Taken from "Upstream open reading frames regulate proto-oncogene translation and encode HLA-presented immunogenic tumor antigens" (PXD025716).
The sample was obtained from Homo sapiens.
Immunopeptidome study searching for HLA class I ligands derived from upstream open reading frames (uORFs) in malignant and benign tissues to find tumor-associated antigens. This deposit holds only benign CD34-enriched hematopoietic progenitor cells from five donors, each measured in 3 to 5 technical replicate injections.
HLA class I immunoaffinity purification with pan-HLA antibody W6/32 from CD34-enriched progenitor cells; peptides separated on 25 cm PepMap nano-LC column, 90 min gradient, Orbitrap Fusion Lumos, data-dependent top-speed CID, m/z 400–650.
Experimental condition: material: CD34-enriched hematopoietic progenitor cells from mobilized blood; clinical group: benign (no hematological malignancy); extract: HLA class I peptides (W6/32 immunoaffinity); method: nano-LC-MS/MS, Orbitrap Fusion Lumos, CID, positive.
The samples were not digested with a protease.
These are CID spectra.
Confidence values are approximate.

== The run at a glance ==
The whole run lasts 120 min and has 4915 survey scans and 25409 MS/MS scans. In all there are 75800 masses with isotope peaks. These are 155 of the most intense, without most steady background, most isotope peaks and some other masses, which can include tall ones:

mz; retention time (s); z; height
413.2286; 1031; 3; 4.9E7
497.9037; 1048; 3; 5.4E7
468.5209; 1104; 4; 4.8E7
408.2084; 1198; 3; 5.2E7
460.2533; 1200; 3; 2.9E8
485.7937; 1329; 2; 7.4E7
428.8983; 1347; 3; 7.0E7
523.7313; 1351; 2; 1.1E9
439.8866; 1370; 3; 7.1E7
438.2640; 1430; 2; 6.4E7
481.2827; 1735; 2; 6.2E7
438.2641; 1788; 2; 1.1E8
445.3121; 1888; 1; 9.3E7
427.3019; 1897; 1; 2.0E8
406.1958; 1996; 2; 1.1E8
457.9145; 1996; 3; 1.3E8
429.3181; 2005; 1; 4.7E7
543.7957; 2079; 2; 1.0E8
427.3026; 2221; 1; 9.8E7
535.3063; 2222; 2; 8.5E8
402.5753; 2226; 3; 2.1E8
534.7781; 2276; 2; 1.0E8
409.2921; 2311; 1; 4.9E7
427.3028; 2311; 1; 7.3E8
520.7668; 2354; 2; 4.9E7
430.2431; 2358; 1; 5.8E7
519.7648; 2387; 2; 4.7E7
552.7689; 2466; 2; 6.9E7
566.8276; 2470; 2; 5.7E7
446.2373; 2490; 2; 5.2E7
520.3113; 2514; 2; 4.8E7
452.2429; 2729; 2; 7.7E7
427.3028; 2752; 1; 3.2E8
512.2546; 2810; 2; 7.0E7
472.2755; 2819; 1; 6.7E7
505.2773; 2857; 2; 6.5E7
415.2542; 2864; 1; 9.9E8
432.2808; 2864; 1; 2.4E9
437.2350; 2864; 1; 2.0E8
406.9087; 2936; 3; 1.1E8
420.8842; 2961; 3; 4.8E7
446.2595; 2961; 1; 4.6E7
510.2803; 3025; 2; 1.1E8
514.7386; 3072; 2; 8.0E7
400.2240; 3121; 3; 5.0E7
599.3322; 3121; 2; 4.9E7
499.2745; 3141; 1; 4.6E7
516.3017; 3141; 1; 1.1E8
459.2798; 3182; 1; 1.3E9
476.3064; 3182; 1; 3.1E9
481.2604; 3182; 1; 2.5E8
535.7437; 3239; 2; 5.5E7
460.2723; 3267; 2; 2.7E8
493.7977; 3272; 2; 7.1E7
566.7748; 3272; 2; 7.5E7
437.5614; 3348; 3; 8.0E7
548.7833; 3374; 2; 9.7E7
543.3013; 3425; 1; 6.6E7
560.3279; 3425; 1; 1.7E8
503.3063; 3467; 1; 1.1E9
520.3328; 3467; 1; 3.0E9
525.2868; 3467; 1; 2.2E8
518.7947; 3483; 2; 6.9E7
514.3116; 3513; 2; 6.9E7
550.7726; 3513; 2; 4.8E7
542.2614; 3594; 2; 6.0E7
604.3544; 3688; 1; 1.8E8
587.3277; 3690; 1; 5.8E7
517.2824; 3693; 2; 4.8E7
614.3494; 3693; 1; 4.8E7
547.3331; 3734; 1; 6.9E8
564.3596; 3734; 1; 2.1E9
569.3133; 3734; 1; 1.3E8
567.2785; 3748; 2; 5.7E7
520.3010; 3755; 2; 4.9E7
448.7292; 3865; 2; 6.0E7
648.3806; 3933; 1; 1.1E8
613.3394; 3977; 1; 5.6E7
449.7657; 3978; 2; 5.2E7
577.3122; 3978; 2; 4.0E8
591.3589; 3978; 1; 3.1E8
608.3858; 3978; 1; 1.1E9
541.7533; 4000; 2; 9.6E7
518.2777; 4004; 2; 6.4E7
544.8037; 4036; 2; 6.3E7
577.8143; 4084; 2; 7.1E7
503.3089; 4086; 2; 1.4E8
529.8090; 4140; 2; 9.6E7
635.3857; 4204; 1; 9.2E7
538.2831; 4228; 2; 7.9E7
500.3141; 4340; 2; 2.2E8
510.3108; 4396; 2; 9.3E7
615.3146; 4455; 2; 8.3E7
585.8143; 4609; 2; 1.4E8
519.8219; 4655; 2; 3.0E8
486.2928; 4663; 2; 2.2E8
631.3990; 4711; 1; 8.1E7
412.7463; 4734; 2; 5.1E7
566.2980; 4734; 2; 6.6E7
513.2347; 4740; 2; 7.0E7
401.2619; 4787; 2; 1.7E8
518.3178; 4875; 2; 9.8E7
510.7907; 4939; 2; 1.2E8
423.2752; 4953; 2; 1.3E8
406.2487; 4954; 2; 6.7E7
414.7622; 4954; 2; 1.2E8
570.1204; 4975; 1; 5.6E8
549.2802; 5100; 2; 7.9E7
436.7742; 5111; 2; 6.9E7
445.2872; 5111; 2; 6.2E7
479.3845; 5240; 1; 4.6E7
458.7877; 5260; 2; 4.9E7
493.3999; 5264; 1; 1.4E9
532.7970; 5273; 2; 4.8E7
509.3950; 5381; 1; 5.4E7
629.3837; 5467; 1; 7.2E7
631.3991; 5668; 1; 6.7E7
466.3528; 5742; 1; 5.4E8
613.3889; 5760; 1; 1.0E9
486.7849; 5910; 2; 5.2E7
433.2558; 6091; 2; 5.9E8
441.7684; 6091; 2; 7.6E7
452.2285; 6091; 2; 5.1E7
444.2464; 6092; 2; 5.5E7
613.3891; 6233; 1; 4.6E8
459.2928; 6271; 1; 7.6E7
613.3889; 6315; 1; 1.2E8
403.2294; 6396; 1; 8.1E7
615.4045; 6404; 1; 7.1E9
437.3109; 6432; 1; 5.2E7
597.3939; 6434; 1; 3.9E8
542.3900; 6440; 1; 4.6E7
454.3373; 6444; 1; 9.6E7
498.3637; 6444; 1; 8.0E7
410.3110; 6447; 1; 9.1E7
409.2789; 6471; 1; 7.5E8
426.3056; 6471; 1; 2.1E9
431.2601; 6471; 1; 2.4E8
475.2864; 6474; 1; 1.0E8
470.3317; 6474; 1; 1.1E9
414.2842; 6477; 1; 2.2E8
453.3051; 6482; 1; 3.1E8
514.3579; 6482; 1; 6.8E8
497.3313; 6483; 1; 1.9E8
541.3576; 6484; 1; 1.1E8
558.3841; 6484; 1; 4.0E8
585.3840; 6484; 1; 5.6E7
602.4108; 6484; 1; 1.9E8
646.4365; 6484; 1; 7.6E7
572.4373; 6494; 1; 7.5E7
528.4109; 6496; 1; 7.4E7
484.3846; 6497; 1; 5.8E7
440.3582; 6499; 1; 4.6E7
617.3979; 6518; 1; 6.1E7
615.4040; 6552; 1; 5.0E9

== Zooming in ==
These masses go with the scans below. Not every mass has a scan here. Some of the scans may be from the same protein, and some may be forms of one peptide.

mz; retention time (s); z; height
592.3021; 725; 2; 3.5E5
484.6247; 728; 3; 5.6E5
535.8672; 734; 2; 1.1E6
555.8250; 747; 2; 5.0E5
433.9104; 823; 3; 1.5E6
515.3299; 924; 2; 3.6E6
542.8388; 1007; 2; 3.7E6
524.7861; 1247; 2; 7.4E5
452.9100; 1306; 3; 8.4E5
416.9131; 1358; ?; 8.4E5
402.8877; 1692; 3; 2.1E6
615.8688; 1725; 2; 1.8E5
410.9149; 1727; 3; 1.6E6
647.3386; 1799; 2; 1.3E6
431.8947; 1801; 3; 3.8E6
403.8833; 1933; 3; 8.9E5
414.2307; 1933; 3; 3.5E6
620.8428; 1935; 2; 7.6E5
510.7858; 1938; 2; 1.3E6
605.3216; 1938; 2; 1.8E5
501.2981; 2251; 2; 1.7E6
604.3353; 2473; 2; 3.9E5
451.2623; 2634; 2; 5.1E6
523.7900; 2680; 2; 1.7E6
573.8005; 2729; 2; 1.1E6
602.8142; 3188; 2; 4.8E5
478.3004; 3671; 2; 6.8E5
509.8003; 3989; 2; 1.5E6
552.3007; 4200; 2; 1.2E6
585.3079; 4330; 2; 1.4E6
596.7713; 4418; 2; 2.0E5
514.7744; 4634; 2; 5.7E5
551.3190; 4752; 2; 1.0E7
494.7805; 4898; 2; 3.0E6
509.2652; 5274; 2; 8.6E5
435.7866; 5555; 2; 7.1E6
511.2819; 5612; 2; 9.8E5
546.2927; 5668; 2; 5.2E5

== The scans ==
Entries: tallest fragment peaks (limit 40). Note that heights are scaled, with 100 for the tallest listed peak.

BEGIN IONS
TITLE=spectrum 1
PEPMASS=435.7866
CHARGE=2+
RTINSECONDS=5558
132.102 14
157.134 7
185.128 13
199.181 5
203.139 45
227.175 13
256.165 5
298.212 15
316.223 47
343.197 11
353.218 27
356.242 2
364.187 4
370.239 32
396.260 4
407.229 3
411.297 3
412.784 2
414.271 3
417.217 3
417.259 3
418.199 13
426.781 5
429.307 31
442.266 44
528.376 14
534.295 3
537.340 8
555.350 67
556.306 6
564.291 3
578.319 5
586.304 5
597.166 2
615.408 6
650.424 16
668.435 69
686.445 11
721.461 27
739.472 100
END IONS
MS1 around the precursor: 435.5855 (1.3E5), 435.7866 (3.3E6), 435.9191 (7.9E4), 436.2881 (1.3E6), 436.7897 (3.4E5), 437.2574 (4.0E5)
Candidates, best first:
- ALASVLLAL (99%)
Fragment ions:
- y1, 132.102
- y2, 203.139
- y3, 316.223
- y4, 429.307
- y5, 528.376
- y6, 615.408
- y7, 686.445
- b2, 185.128
- b3, 256.165
- b4, 343.197
- b5, 442.266
- b6, 555.350
- b7, 668.435
- b8, 739.472
- y3-H2O, 298.212
- y4-H2O, 411.297
- b6-H2O, 537.340
- b7-H2O, 650.424
- b8-H2O, 721.461
- a2, 157.134
- a5, 414.271
- p-H2O++, 426.781
- int. LL-CO, 199.181
- int. LL, 227.175

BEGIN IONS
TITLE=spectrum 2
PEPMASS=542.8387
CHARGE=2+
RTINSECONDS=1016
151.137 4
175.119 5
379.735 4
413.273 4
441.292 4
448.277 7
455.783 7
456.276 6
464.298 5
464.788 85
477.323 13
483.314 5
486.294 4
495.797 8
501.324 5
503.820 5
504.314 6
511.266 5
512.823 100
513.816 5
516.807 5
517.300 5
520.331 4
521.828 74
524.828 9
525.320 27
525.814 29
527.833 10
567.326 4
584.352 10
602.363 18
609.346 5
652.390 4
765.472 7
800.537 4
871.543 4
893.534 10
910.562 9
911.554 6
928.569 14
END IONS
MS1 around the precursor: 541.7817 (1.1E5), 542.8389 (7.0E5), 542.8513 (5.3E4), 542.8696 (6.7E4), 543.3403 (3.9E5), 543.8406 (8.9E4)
Candidates, best first:
- GRLRSVIQR (95%)
Fragment ions:
- y1, 175.119
- y5, 602.363
- y6++, 379.735
- y7, 871.543
- b4, 483.314
- b8, 910.562
- b8++, 455.783
- y5-H2O, 584.352
- b6-NH3, 652.390
- b7-NH3, 765.472
- b8-NH3, 893.534

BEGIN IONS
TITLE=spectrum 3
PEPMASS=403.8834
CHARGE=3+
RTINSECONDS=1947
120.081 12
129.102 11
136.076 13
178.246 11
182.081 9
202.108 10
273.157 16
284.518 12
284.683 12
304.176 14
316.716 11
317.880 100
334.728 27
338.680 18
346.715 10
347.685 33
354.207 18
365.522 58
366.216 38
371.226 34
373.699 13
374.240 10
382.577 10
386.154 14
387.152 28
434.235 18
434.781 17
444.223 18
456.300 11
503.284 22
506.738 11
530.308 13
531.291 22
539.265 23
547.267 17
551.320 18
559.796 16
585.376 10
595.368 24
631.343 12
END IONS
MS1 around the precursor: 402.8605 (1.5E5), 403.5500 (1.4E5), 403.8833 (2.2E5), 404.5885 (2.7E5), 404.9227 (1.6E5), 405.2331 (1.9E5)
Candidates, best first:
- FRFQQENLK (90%)
Fragment ions:
- y3, 374.240
- y4, 503.284
- y5, 631.343
- b2, 304.176
- y1-H2O, 129.102
- immonium F, 120.081

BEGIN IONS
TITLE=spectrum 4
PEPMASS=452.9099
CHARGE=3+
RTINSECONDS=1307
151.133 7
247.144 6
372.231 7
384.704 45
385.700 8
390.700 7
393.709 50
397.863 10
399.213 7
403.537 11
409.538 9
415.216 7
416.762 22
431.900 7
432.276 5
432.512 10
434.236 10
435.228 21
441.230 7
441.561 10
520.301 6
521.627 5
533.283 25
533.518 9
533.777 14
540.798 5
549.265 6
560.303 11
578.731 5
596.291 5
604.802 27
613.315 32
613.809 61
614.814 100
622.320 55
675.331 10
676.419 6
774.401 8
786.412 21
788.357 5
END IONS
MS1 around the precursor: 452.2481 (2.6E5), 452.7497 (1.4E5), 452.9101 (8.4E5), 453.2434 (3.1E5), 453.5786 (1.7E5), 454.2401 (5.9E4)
Candidates, best first:
- KYYKVDENGKI (99%)
Fragment ions:
- y5, 560.303
- y6, 675.331
- y7, 774.401
- y9++, 533.283
- y10++, 614.814
- b6++, 399.213
- b9++, 549.265
- b10++, 613.315
- b6-NH3++, 390.700
- b10-NH3++, 604.802

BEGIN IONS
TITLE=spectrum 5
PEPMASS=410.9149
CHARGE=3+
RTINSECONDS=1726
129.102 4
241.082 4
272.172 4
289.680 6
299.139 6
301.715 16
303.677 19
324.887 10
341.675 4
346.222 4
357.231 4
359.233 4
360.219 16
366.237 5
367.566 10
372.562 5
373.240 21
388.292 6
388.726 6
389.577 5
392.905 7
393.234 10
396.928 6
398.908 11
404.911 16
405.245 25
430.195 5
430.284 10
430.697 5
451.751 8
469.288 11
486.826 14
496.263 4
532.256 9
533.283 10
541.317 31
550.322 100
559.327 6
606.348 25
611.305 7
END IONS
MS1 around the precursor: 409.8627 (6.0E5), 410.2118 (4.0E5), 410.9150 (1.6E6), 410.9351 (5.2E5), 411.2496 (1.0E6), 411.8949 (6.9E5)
Candidates, best first:
- EELKETIKKL (99%)
Fragment ions:
- y3, 388.292
- y5++, 301.715
- y6++, 366.237
- y7++, 430.284
- y8++, 486.826
- y8+++, 324.887
- b9++, 550.322
- y6-H2O++, 357.231
- b2-H2O, 241.082
- b5-H2O, 611.305
- b9-H2O++, 541.317
- p-H2O+++, 404.911

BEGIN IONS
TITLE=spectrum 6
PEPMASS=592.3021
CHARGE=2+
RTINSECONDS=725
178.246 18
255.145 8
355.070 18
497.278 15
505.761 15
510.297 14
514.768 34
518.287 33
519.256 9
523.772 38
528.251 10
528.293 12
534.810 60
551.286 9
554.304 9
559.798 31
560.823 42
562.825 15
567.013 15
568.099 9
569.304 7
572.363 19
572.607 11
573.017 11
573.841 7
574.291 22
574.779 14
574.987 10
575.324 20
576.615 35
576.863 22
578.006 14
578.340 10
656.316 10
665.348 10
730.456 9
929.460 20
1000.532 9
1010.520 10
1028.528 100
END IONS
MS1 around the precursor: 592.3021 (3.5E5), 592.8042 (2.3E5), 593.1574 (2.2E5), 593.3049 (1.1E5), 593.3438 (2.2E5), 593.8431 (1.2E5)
Candidates, best first:
- KRNEHTYVH (99%)
Fragment ions:
- y2, 255.145
- y4, 519.256
- y5, 656.316
- y8++, 528.251
- b4, 528.293
- b5, 665.348
- b7, 929.460
- b8, 1028.528
- b8++, 514.768
- b8-H2O, 1010.520
- b8-H2O++, 505.761
- a8, 1000.532

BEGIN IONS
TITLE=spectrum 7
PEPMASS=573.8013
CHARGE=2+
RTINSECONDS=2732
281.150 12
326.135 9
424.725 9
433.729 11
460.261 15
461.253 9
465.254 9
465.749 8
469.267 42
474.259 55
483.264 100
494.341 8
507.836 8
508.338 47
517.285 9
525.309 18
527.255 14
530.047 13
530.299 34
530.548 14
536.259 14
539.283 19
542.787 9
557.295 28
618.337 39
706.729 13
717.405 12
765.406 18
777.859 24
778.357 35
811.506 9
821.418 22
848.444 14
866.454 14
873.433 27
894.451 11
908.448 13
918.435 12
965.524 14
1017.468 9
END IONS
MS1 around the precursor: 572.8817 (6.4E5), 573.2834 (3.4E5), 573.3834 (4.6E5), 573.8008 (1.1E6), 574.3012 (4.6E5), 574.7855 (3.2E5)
Candidates, best first:
- KRFADFTVY (99%)
Fragment ions:
- y2, 281.150
- b5, 618.337
- b6, 765.406
- b7, 866.454
- b7++, 433.729
- b8, 965.524
- b8++, 483.264
- b7-H2O, 848.444
- b7-H2O++, 424.725
- b8-H2O++, 474.259

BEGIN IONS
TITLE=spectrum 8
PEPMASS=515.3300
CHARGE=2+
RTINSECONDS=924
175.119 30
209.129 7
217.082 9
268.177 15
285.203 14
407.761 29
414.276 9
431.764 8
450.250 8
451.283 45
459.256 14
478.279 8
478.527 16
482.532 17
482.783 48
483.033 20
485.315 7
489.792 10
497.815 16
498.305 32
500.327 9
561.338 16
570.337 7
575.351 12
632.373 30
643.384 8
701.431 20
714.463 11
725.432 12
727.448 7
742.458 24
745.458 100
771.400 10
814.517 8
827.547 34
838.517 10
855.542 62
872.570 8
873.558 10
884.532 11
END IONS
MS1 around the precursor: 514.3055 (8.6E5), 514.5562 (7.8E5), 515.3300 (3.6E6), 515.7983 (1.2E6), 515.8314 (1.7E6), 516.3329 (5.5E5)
Candidates, best first:
- KRLASSVLR (99%)
Fragment ions:
- y1, 175.119
- y5, 561.338
- y6, 632.373
- y7, 745.458
- y8++, 451.283
- b2, 285.203
- b6, 643.384
- b7, 742.458
- b8, 855.542
- y7-H2O, 727.448
- y8-NH3, 884.532
- b2-NH3, 268.177
- b7-NH3, 725.432
- b8-NH3, 838.517
- a7, 714.463
- a8, 827.547

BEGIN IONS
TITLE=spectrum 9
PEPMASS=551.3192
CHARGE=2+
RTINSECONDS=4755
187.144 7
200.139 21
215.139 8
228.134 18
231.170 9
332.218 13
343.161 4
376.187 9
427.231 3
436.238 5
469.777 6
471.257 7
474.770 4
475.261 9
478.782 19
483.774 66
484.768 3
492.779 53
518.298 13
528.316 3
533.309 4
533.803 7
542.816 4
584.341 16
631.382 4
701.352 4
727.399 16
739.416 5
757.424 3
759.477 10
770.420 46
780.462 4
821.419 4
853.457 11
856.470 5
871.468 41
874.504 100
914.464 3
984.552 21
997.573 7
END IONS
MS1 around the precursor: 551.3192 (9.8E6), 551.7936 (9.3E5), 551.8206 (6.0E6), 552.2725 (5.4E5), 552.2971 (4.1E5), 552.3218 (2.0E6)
Candidates, best first:
- NLDKLWTLV (99%)
Fragment ions:
- y2, 231.170
- y3, 332.218
- y4, 518.298
- y5, 631.382
- y6, 759.477
- y7, 874.504
- b2, 228.134
- b3, 343.161
- b4, 471.257
- b5, 584.341
- b6, 770.420
- b7, 871.468
- b7++, 436.238
- b8, 984.552
- b8++, 492.779
- b7-H2O, 853.457
- b7-H2O++, 427.231
- b8-H2O++, 483.774
- a2, 200.139
- int. TL-CO, 187.144
- int. TL, 215.139

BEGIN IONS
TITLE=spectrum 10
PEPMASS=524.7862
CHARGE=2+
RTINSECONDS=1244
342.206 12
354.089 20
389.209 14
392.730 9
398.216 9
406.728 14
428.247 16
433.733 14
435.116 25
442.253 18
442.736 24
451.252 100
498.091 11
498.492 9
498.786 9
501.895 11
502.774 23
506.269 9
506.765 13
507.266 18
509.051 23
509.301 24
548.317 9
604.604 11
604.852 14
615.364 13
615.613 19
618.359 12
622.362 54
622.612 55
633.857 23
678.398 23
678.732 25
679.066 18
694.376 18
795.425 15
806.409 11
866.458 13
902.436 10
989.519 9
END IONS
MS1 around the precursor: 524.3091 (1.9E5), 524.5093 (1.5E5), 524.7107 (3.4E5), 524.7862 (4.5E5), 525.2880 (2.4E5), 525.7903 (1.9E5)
Candidates, best first:
- RRNGNLTAF (90%)
Fragment ions:
- y4, 451.252
- b7++, 406.728
- b8++, 442.253
- b6-NH3, 694.376
- b7-NH3, 795.425
- b7-NH3++, 398.216
- b8-NH3, 866.458
- b8-NH3++, 433.733

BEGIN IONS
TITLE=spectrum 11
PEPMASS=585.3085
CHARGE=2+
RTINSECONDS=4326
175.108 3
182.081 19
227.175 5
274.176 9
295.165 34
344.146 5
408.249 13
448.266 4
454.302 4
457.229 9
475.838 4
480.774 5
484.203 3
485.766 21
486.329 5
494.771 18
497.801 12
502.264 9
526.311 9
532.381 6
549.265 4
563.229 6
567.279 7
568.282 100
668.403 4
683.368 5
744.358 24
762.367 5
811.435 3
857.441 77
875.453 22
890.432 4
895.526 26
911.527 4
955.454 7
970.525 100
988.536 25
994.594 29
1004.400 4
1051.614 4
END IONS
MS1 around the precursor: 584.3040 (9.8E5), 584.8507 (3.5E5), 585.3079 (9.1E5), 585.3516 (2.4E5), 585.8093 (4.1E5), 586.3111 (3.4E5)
Candidates, best first:
- EEDKFLLLY (99%)
Fragment ions:
- y1, 182.081
- y2, 295.165
- y3, 408.249
- y5, 668.403
- y7, 911.527
- b6, 762.367
- b7, 875.453
- b8, 988.536
- b8++, 494.771
- b4-H2O, 484.203
- b6-H2O, 744.358
- b7-H2O, 857.441
- b8-H2O, 970.525
- b8-H2O++, 485.766
- int. LL, 227.175

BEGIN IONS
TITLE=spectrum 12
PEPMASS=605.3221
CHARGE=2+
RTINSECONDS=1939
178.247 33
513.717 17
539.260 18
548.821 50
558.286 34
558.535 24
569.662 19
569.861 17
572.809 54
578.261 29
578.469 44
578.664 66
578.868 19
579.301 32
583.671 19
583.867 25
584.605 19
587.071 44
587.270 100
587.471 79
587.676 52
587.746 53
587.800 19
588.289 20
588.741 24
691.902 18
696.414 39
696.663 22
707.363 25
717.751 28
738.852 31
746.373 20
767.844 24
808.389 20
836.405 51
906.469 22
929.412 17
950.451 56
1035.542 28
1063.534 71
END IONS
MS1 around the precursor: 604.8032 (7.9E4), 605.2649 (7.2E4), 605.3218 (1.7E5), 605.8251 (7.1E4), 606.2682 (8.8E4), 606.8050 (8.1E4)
Candidates, best first:
- FRFQQENLK (99%)
Fragment ions:
- y7, 906.469
- b4, 579.301
- b5, 707.363
- b6, 836.405
- b7, 950.451
- b8, 1063.534
- a8, 1035.542

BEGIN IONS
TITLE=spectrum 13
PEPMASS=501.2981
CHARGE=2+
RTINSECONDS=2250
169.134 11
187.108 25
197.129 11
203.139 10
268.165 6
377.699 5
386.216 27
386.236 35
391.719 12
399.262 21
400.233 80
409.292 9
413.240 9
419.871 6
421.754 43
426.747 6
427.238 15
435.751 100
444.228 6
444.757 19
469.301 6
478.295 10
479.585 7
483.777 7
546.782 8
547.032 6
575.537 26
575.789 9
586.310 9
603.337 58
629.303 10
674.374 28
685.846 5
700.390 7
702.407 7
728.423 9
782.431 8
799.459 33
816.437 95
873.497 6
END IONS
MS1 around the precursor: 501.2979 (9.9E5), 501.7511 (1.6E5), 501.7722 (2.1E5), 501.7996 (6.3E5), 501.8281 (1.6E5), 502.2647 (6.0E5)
Candidates, best first:
- KRNGFPVAL (99%)
Fragment ions:
- y2, 203.139
- y4, 399.262
- y8, 873.497
- b5, 603.337
- b6, 700.390
- b7, 799.459
- b7++, 400.233
- b8++, 435.751
- b5-NH3, 586.310
- b7-NH3, 782.431
- b7-NH3++, 391.719
- b8-H2O++, 426.747
- b8-NH3++, 427.238
- int. PV-CO, 169.134
- int. PV, 197.129
- int. PVA, 268.165

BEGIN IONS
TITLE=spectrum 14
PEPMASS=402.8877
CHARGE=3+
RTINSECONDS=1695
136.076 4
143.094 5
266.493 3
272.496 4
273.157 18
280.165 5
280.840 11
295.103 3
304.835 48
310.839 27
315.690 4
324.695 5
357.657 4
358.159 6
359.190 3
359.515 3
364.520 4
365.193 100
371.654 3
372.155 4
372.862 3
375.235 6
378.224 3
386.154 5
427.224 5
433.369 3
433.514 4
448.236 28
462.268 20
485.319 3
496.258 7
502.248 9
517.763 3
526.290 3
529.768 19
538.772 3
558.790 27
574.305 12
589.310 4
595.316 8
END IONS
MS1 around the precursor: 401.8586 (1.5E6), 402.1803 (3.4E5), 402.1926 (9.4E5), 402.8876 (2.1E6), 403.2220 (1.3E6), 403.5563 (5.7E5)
Candidates, best first:
- RRAWARDYL (60%)
- another sequence or form (40%)
Fragment ions:
- b7-NH3++, 448.236
- b8-NH3++, 529.768
- immonium Y, 136.076

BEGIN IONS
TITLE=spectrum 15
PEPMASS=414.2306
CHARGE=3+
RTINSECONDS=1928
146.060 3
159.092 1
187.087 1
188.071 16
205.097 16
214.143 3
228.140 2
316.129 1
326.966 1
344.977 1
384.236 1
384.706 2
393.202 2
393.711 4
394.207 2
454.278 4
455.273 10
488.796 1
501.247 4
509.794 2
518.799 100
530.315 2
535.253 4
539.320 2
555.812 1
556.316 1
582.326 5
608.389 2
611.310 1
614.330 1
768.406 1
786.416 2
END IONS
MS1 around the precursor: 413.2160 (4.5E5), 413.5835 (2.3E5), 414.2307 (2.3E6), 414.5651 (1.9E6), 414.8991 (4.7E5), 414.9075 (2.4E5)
Candidates, best first:
- VRQAPGKGLEW (90%)
Fragment ions:
- y1, 205.097
- y7, 786.416
- y7++, 393.711
- b3, 384.236
- b4, 455.273
- b4++, 228.140
- b9++, 454.278
- b10++, 518.799
- y1-H2O, 187.087
- y2-H2O, 316.129
- y5-H2O, 614.330
- y7-H2O, 768.406
- y7-H2O++, 384.706
- b10-H2O++, 509.794
- int. PGKGLE, 582.326
- immonium W, 159.092

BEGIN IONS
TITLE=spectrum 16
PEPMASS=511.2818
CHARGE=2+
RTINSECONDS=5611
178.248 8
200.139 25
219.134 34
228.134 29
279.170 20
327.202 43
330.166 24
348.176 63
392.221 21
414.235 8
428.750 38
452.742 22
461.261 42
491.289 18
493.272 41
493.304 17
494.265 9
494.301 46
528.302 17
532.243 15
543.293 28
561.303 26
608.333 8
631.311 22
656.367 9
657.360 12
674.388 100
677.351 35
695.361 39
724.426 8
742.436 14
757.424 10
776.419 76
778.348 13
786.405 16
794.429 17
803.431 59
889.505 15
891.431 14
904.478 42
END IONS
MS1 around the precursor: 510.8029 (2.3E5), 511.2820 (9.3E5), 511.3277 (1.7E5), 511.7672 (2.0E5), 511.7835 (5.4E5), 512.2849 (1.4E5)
Candidates, best first:
- NLVSFLETV (99%)
Fragment ions:
- y2, 219.134
- y3, 348.176
- y4, 461.261
- y5, 608.333
- y6, 695.361
- y7, 794.429
- b2, 228.134
- b3, 327.202
- b4, 414.235
- b5, 561.303
- b6, 674.388
- b7, 803.431
- b8, 904.478
- y3-H2O, 330.166
- y6-H2O, 677.351
- y7-H2O, 776.419
- y8-H2O, 889.505
- b5-H2O, 543.293
- b6-NH3, 657.360
- b7-NH3, 786.405
- a2, 200.139

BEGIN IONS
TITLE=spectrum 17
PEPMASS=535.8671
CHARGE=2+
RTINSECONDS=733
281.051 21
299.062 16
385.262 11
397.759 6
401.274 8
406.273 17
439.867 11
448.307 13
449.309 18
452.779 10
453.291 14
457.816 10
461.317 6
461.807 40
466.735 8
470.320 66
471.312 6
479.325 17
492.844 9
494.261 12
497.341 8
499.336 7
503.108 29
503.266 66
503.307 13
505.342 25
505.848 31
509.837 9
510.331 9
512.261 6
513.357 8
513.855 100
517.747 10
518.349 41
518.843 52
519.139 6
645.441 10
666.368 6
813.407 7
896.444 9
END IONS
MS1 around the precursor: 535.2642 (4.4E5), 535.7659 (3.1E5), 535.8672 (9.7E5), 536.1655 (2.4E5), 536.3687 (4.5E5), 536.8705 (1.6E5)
Candidates, best first:
- RLRKTRKL (98%)
Fragment ions:
- y5, 645.441
- y6++, 401.274
- y7++, 457.816
- b6++, 406.273
- b7++, 470.320
- y4-H2O, 499.336
- b6-NH3++, 397.759
- b7-H2O++, 461.317
- b7-NH3++, 461.807

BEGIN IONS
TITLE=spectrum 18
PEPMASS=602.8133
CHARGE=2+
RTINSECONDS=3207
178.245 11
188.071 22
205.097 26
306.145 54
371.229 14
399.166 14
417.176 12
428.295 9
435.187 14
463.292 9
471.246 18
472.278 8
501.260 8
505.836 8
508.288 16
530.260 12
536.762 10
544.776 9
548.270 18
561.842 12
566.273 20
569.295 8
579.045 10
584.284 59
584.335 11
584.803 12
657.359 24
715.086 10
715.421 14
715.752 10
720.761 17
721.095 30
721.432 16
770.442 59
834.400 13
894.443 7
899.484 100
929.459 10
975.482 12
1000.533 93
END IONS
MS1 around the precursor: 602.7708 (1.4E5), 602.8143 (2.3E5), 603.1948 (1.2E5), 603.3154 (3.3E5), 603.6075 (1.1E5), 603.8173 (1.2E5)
Candidates, best first:
- KEITNALETW (99%)
Fragment ions:
- y1, 205.097
- y2, 306.145
- y3, 435.187
- y4, 548.270
- y7, 834.400
- b3, 371.229
- b4, 472.278
- b6, 657.359
- b7, 770.442
- b8, 899.484
- b9, 1000.533
- y3-H2O, 417.176
- y4-H2O, 530.260
- b5-NH3, 569.295

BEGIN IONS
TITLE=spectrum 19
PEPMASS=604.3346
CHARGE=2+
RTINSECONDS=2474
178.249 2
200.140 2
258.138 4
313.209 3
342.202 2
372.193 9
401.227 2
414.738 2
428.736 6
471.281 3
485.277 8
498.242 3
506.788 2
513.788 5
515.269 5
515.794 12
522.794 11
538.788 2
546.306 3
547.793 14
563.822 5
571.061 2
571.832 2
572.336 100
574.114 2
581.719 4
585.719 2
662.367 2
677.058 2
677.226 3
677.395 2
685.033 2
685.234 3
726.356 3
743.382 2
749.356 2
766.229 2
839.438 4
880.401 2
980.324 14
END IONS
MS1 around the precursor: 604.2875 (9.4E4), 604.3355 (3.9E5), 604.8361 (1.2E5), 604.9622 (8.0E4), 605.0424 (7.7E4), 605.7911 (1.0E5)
Candidates, best first: not identified

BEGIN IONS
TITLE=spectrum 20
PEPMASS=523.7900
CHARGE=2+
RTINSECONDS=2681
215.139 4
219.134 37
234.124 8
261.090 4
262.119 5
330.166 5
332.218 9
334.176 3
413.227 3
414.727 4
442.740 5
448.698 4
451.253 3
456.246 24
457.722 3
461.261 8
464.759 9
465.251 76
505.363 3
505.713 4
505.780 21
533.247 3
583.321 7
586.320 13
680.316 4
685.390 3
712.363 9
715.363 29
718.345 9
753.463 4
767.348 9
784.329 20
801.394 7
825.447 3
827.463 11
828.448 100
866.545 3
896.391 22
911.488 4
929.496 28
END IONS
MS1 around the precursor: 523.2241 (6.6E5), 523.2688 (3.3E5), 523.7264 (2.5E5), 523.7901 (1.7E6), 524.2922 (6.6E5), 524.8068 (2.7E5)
Candidates, best first:
- KQTDLEITV (99%)
Fragment ions:
- y2, 219.134
- y3, 332.218
- y4, 461.261
- b5, 586.320
- b6, 715.363
- b7, 828.448
- b7++, 414.727
- b8, 929.496
- b8++, 465.251
- b8-H2O, 911.488
- b8-H2O++, 456.246
- int. IT, 215.139
- int. TDL, 330.166
Looks chimeric with: GYIESVQHI, 2+, precursor 523.27. Ions: b3 334.176, y5 583.321, y6 712.363, y7 825.447

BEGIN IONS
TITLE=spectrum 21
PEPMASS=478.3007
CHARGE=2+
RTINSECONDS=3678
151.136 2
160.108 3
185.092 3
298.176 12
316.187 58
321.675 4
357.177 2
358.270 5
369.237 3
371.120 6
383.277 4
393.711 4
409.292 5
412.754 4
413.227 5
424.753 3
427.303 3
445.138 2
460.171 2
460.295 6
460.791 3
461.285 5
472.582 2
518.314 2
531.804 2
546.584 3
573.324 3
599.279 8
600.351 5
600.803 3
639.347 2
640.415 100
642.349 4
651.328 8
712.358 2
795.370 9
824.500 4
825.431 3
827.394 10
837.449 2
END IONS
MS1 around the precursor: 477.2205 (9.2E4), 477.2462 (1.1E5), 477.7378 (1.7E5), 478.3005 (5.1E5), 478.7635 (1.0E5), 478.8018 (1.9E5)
Candidates, best first:
- RLISGLPSL (98%)
Fragment ions:
- y3, 316.187
- y6, 573.324
- b3, 383.277
- b6, 640.415
- b7++, 369.237
- b8, 824.500
- b8++, 412.754
- y3-H2O, 298.176
- int. PS, 185.092

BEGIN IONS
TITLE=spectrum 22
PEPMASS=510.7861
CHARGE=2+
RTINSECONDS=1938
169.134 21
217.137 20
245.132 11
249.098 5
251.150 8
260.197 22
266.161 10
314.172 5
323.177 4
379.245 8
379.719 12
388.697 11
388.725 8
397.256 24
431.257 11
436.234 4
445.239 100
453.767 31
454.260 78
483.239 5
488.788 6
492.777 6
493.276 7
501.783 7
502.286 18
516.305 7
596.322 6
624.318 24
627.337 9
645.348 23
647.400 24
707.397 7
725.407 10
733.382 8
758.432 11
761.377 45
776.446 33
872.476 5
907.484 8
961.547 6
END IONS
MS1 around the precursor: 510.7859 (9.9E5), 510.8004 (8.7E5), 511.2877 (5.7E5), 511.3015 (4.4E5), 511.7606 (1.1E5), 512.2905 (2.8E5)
Candidates, best first:
- LMEHIHKL (99%)
Fragment ions:
- y2, 260.197
- y3, 397.256
- y5, 647.400
- y6, 776.446
- y6++, 388.725
- y7, 907.484
- b2, 245.132
- b5, 624.318
- b6, 761.377
- b7++, 445.239
- y3-H2O, 379.245
- y6-H2O, 758.432
- y6-H2O++, 379.719
- b7-H2O++, 436.234
- a2, 217.137
- a5, 596.322
- a6, 733.382
- p-H2O++, 501.783
- int. HI, 251.150
- int. HK, 266.161
- int. HIHK, 516.305

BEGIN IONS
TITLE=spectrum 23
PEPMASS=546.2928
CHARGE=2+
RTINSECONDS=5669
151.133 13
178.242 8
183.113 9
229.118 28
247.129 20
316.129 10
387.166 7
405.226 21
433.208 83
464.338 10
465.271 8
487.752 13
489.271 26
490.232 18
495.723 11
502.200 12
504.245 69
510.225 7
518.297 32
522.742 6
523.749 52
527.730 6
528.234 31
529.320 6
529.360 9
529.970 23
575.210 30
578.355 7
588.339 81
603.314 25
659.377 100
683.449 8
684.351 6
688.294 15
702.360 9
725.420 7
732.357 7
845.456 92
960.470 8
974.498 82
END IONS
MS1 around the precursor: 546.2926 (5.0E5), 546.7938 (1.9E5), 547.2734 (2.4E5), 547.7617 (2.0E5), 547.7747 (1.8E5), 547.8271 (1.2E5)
Candidates, best first:
- VLFEVAWEV (99%)
Fragment ions:
- y2, 247.129
- y3, 433.208
- y4, 504.245
- y5, 603.314
- y6, 732.357
- b4, 489.271
- b5, 588.339
- b6, 659.377
- b7, 845.456
- b8, 974.498
- y2-H2O, 229.118
- int. WE, 316.129
- int. AWE, 387.166

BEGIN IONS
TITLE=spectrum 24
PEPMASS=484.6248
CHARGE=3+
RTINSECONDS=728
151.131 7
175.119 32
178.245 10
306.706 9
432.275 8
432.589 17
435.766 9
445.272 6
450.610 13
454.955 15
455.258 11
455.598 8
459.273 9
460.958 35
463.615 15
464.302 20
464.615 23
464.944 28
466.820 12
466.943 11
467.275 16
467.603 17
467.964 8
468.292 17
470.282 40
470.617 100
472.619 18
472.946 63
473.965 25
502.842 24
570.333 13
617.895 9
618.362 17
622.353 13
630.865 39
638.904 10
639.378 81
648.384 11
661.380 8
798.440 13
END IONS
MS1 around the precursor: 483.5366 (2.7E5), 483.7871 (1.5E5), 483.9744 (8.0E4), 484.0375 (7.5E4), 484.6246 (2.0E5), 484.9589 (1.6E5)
Candidates, best first:
- RRKGRHMGIGKR (90%)
Fragment ions:
- y1, 175.119
- y6, 661.380
- y7, 798.440
- y10++, 570.333
- y11++, 648.384
- y11+++, 432.589
- b11++, 639.378
- b11-NH3++, 630.865

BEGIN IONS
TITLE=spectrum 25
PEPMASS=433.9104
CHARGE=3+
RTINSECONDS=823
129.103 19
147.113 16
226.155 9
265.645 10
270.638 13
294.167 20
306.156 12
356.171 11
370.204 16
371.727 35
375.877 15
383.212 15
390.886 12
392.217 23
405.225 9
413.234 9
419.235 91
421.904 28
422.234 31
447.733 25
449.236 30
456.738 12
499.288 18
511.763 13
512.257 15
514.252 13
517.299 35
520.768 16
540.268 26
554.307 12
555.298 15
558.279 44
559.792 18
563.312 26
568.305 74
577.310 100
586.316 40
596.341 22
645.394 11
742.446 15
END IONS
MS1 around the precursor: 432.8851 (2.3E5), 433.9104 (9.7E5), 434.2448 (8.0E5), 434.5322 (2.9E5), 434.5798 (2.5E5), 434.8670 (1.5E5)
Candidates, best first:
- HRYTPKEQLK (99%)
Fragment ions:
- y1, 147.113
- y4, 517.299
- y5, 645.394
- y6, 742.446
- y6++, 371.727
- b2, 294.167
- b4, 558.279
- b6++, 392.217
- b7++, 456.738
- b8++, 520.768
- b9++, 577.310
- y1-H2O, 129.103
- y4-H2O, 499.288
- b4-H2O, 540.268
- b4-H2O++, 270.638
- b6-H2O++, 383.212
- b7-H2O++, 447.733
- b8-H2O++, 511.763
- b8-NH3++, 512.257
- b9-H2O++, 568.305
- int. PK, 226.155
- int. PKEQL, 596.341

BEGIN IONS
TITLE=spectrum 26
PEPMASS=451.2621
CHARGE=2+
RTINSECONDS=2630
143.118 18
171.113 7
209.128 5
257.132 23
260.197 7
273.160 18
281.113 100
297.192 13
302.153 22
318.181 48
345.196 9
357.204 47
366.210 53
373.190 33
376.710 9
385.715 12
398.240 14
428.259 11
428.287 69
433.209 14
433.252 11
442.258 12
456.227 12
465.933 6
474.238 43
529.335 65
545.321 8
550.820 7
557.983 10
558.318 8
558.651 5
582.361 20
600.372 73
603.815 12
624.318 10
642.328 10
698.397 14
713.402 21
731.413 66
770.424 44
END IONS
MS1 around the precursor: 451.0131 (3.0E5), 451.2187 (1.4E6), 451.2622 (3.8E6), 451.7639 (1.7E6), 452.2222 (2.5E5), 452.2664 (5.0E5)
Candidates, best first:
- GLMATPAKL (99%)
Fragment ions:
- y2, 260.197
- y4, 428.287
- y5, 529.335
- y6, 600.372
- y7, 731.413
- y7++, 366.210
- b2, 171.113
- b3, 302.153
- b4, 373.190
- b5, 474.238
- b7, 642.328
- b8, 770.424
- b8++, 385.715
- y6-H2O, 582.361
- y7-H2O, 713.402
- y7-H2O++, 357.204
- b5-H2O, 456.227
- b7-H2O, 624.318
- b8-H2O++, 376.710
- a2, 143.118
- a4, 345.196
- p-H2O++, 442.258
- int. PAK, 297.192
- int. TPAK, 398.240

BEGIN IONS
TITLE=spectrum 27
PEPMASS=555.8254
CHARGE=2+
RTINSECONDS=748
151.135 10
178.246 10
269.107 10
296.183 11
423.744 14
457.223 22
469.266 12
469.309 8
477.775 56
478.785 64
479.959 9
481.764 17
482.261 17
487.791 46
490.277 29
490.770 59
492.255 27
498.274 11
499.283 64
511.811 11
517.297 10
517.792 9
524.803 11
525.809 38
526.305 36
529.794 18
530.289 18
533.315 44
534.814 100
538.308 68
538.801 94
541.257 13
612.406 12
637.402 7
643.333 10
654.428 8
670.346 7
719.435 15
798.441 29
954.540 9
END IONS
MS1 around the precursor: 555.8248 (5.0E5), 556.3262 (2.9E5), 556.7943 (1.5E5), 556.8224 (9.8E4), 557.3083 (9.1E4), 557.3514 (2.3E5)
Candidates, best first:
- RRKGRHMGI (99%)
Fragment ions:
- y4, 457.223
- y6, 670.346
- y7, 798.441
- y8, 954.540
- y8++, 477.775
- b5, 654.428
- b8++, 490.277
- y8-NH3++, 469.266
- b2-NH3, 296.183
- b5-NH3, 637.402
- b8-NH3++, 481.764
- b8-NH3++ M+1, 482.261

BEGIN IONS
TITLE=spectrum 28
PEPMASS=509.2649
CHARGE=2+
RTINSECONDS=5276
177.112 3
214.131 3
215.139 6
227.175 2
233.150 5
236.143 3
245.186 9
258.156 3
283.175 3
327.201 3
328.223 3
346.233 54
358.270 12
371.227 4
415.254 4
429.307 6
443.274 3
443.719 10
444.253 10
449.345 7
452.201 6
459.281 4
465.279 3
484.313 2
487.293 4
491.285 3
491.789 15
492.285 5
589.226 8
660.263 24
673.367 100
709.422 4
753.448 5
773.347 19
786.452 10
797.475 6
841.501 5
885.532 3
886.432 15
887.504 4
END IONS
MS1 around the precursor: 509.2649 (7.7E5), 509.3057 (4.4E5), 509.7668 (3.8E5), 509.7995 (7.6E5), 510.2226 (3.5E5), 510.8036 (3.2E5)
Candidates, best first:
- SWEDAAILL (70%)
- GAAMEEALIL (20%)
Fragment ions under the best match:
- y2, 245.186
- y3, 358.270
- y4, 429.307
- b5, 589.226
- b6, 660.263
- b7, 773.347
- b8, 886.432
- y2-H2O, 227.175

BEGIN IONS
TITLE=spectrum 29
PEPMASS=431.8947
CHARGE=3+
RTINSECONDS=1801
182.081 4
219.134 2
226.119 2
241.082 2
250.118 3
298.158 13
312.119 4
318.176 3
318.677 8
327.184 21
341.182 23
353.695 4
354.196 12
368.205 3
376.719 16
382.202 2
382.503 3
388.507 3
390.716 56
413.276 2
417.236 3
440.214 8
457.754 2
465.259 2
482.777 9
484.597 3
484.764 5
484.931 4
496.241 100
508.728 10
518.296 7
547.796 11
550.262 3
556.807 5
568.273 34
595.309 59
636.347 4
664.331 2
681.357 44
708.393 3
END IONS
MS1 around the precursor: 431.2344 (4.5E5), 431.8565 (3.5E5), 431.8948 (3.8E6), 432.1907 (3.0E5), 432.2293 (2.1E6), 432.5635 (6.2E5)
Candidates, best first:
- EEAKQLVDKAY (99%)
Fragment ions:
- y1, 182.081
- y4, 496.241
- y5, 595.309
- y5++, 298.158
- y6, 708.393
- y8++, 482.777
- y9++, 518.296
- b10++, 556.807
- b2-H2O, 241.082
- b3-H2O, 312.119
- b4-H2O, 440.214
- b5-H2O, 568.273
- b6-H2O, 681.357
- b6-H2O++, 341.182
- b7-H2O++, 390.716
- b10-H2O++, 547.796

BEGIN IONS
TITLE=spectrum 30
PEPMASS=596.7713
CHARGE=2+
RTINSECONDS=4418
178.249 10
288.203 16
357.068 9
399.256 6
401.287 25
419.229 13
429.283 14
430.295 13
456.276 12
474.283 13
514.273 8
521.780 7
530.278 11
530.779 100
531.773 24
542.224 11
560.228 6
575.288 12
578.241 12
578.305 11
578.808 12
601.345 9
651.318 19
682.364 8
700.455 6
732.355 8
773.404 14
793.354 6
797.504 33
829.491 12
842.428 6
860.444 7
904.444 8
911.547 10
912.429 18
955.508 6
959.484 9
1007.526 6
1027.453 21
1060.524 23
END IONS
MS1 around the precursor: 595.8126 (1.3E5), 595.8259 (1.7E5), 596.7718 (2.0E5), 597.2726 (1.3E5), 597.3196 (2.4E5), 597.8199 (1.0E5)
Candidates, best first:
- KYMDINFDF (90%)
Fragment ions:
- y4, 542.224
- b5, 651.318
- b7, 912.429
- b8, 1027.453

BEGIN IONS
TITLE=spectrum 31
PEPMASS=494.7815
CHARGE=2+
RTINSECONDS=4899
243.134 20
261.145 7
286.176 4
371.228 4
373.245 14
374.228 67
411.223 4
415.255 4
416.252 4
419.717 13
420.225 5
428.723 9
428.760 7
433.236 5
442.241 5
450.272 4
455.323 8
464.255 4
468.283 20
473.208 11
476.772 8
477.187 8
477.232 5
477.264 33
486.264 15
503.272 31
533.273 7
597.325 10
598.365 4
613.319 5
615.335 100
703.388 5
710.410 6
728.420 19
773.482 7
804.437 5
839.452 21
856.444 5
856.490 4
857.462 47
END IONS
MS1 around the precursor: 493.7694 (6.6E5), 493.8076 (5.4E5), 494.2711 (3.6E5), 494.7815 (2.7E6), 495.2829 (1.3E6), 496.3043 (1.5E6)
Candidates, best first:
- ALTSLELEL (99%)
Fragment ions:
- y2, 261.145
- y3, 374.228
- y4, 503.272
- y6, 703.388
- y7, 804.437
- b3, 286.176
- b6, 615.335
- b7, 728.420
- b8, 857.462
- y2-H2O, 243.134
- b5-H2O, 468.283
- b6-H2O, 597.325
- b7-H2O, 710.410
- b8-H2O, 839.452
- p-NH3++, 486.264
- int. LTSL, 415.255

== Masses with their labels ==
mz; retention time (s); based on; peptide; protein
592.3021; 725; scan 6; KRNEHTYVH; AARS1
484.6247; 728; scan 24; RRKGRHMGIGKR; RPL19
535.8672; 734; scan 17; RLRKTRKL; RPL27A
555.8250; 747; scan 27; RRKGRHMGI; RPL19
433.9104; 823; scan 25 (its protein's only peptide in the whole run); HRYTPKEQLK; MTHFD2L (or a close relative) (rests on one peptide)
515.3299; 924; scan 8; KRLASSVLR; RPL19
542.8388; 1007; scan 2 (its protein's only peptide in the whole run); GRLRSVIQR; PNPLA6 (rests on one peptide)
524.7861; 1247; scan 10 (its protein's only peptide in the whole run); RRNGNLTAF; NIPA2 (rests on one peptide)
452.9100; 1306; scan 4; KYYKVDENGKI; RPS27A
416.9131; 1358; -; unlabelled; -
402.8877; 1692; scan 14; RRAWARDYL (uncertain); MYO1G, if the peptide is right
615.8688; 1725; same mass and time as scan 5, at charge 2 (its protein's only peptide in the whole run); EELKETIKKL; DEK (rests on one peptide)
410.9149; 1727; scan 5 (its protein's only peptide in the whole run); EELKETIKKL; DEK (rests on one peptide)
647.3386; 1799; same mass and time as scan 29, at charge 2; EEAKQLVDKAY; MPO
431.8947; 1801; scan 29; EEAKQLVDKAY; MPO
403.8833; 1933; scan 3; FRFQQENLK; PIK3AP1
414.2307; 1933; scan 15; VRQAPGKGLEW; Immunoglobulin gamma-1 heavy chain (P0DOX5) (or a close relative)
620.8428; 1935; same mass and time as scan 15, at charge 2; VRQAPGKGLEW; Immunoglobulin gamma-1 heavy chain (P0DOX5) (or a close relative)
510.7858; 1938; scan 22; LMEHIHKL; RPL19
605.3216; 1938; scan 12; FRFQQENLK; PIK3AP1
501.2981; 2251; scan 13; KRNGFPVAL; MPO
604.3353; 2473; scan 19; unlabelled; -
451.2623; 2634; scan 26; GLMATPAKL; MPO (or a close relative)
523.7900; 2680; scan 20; KQTDLEITV; PIK3AP1
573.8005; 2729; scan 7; KRFADFTVY; AATF
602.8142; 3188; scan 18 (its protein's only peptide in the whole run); KEITNALETW; CD2 (rests on one peptide)
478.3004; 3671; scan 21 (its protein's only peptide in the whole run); RLISGLPSL; NAA25 (rests on one peptide)
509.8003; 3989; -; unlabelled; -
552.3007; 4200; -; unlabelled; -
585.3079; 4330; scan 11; EEDKFLLLY; DDX56
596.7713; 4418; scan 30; KYMDINFDF; MYO1G (or a close relative)
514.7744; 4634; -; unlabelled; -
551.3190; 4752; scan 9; NLDKLWTLV; RPL27A
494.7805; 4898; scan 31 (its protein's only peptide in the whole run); ALTSLELEL; CITED4 (rests on one peptide)
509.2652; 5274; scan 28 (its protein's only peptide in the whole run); SWEDAAILL (uncertain); CSF2RB, if the peptide is right (rests on one peptide)
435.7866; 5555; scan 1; ALASVLLAL; PRTN3
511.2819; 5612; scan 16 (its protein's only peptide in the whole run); NLVSFLETV; TWSG1 (rests on one peptide)
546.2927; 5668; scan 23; VLFEVAWEV; GYS1

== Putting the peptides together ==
- Scans 3, 12 and 20: 2 peptides of Phosphoinositide 3-kinase adapter protein 1 (PIK3AP1, Q6ZUJ8). These scans cover residues 643-651 and 669-677 of its 805 residues.
- Scans 8, 22, 24 and 27: 4 peptides of Large ribosomal subunit protein eL19 (RPL19, P84098). These scans cover residues 8-16, 70-81 and 138-145 of its 196 residues.
- Scans 9 and 17: 2 peptides of Large ribosomal subunit protein uL15 (RPL27A, P46776). These scans cover residues 4-11 and 74-82 of its 148 residues.
- Scans 13, 26 and 29: 3 peptides of Myeloperoxidase (MPO, P05164). These scans cover residues 67-77, 218-226 and 549-557 of its 745 residues. 1 of the peptides could also come from a close relative.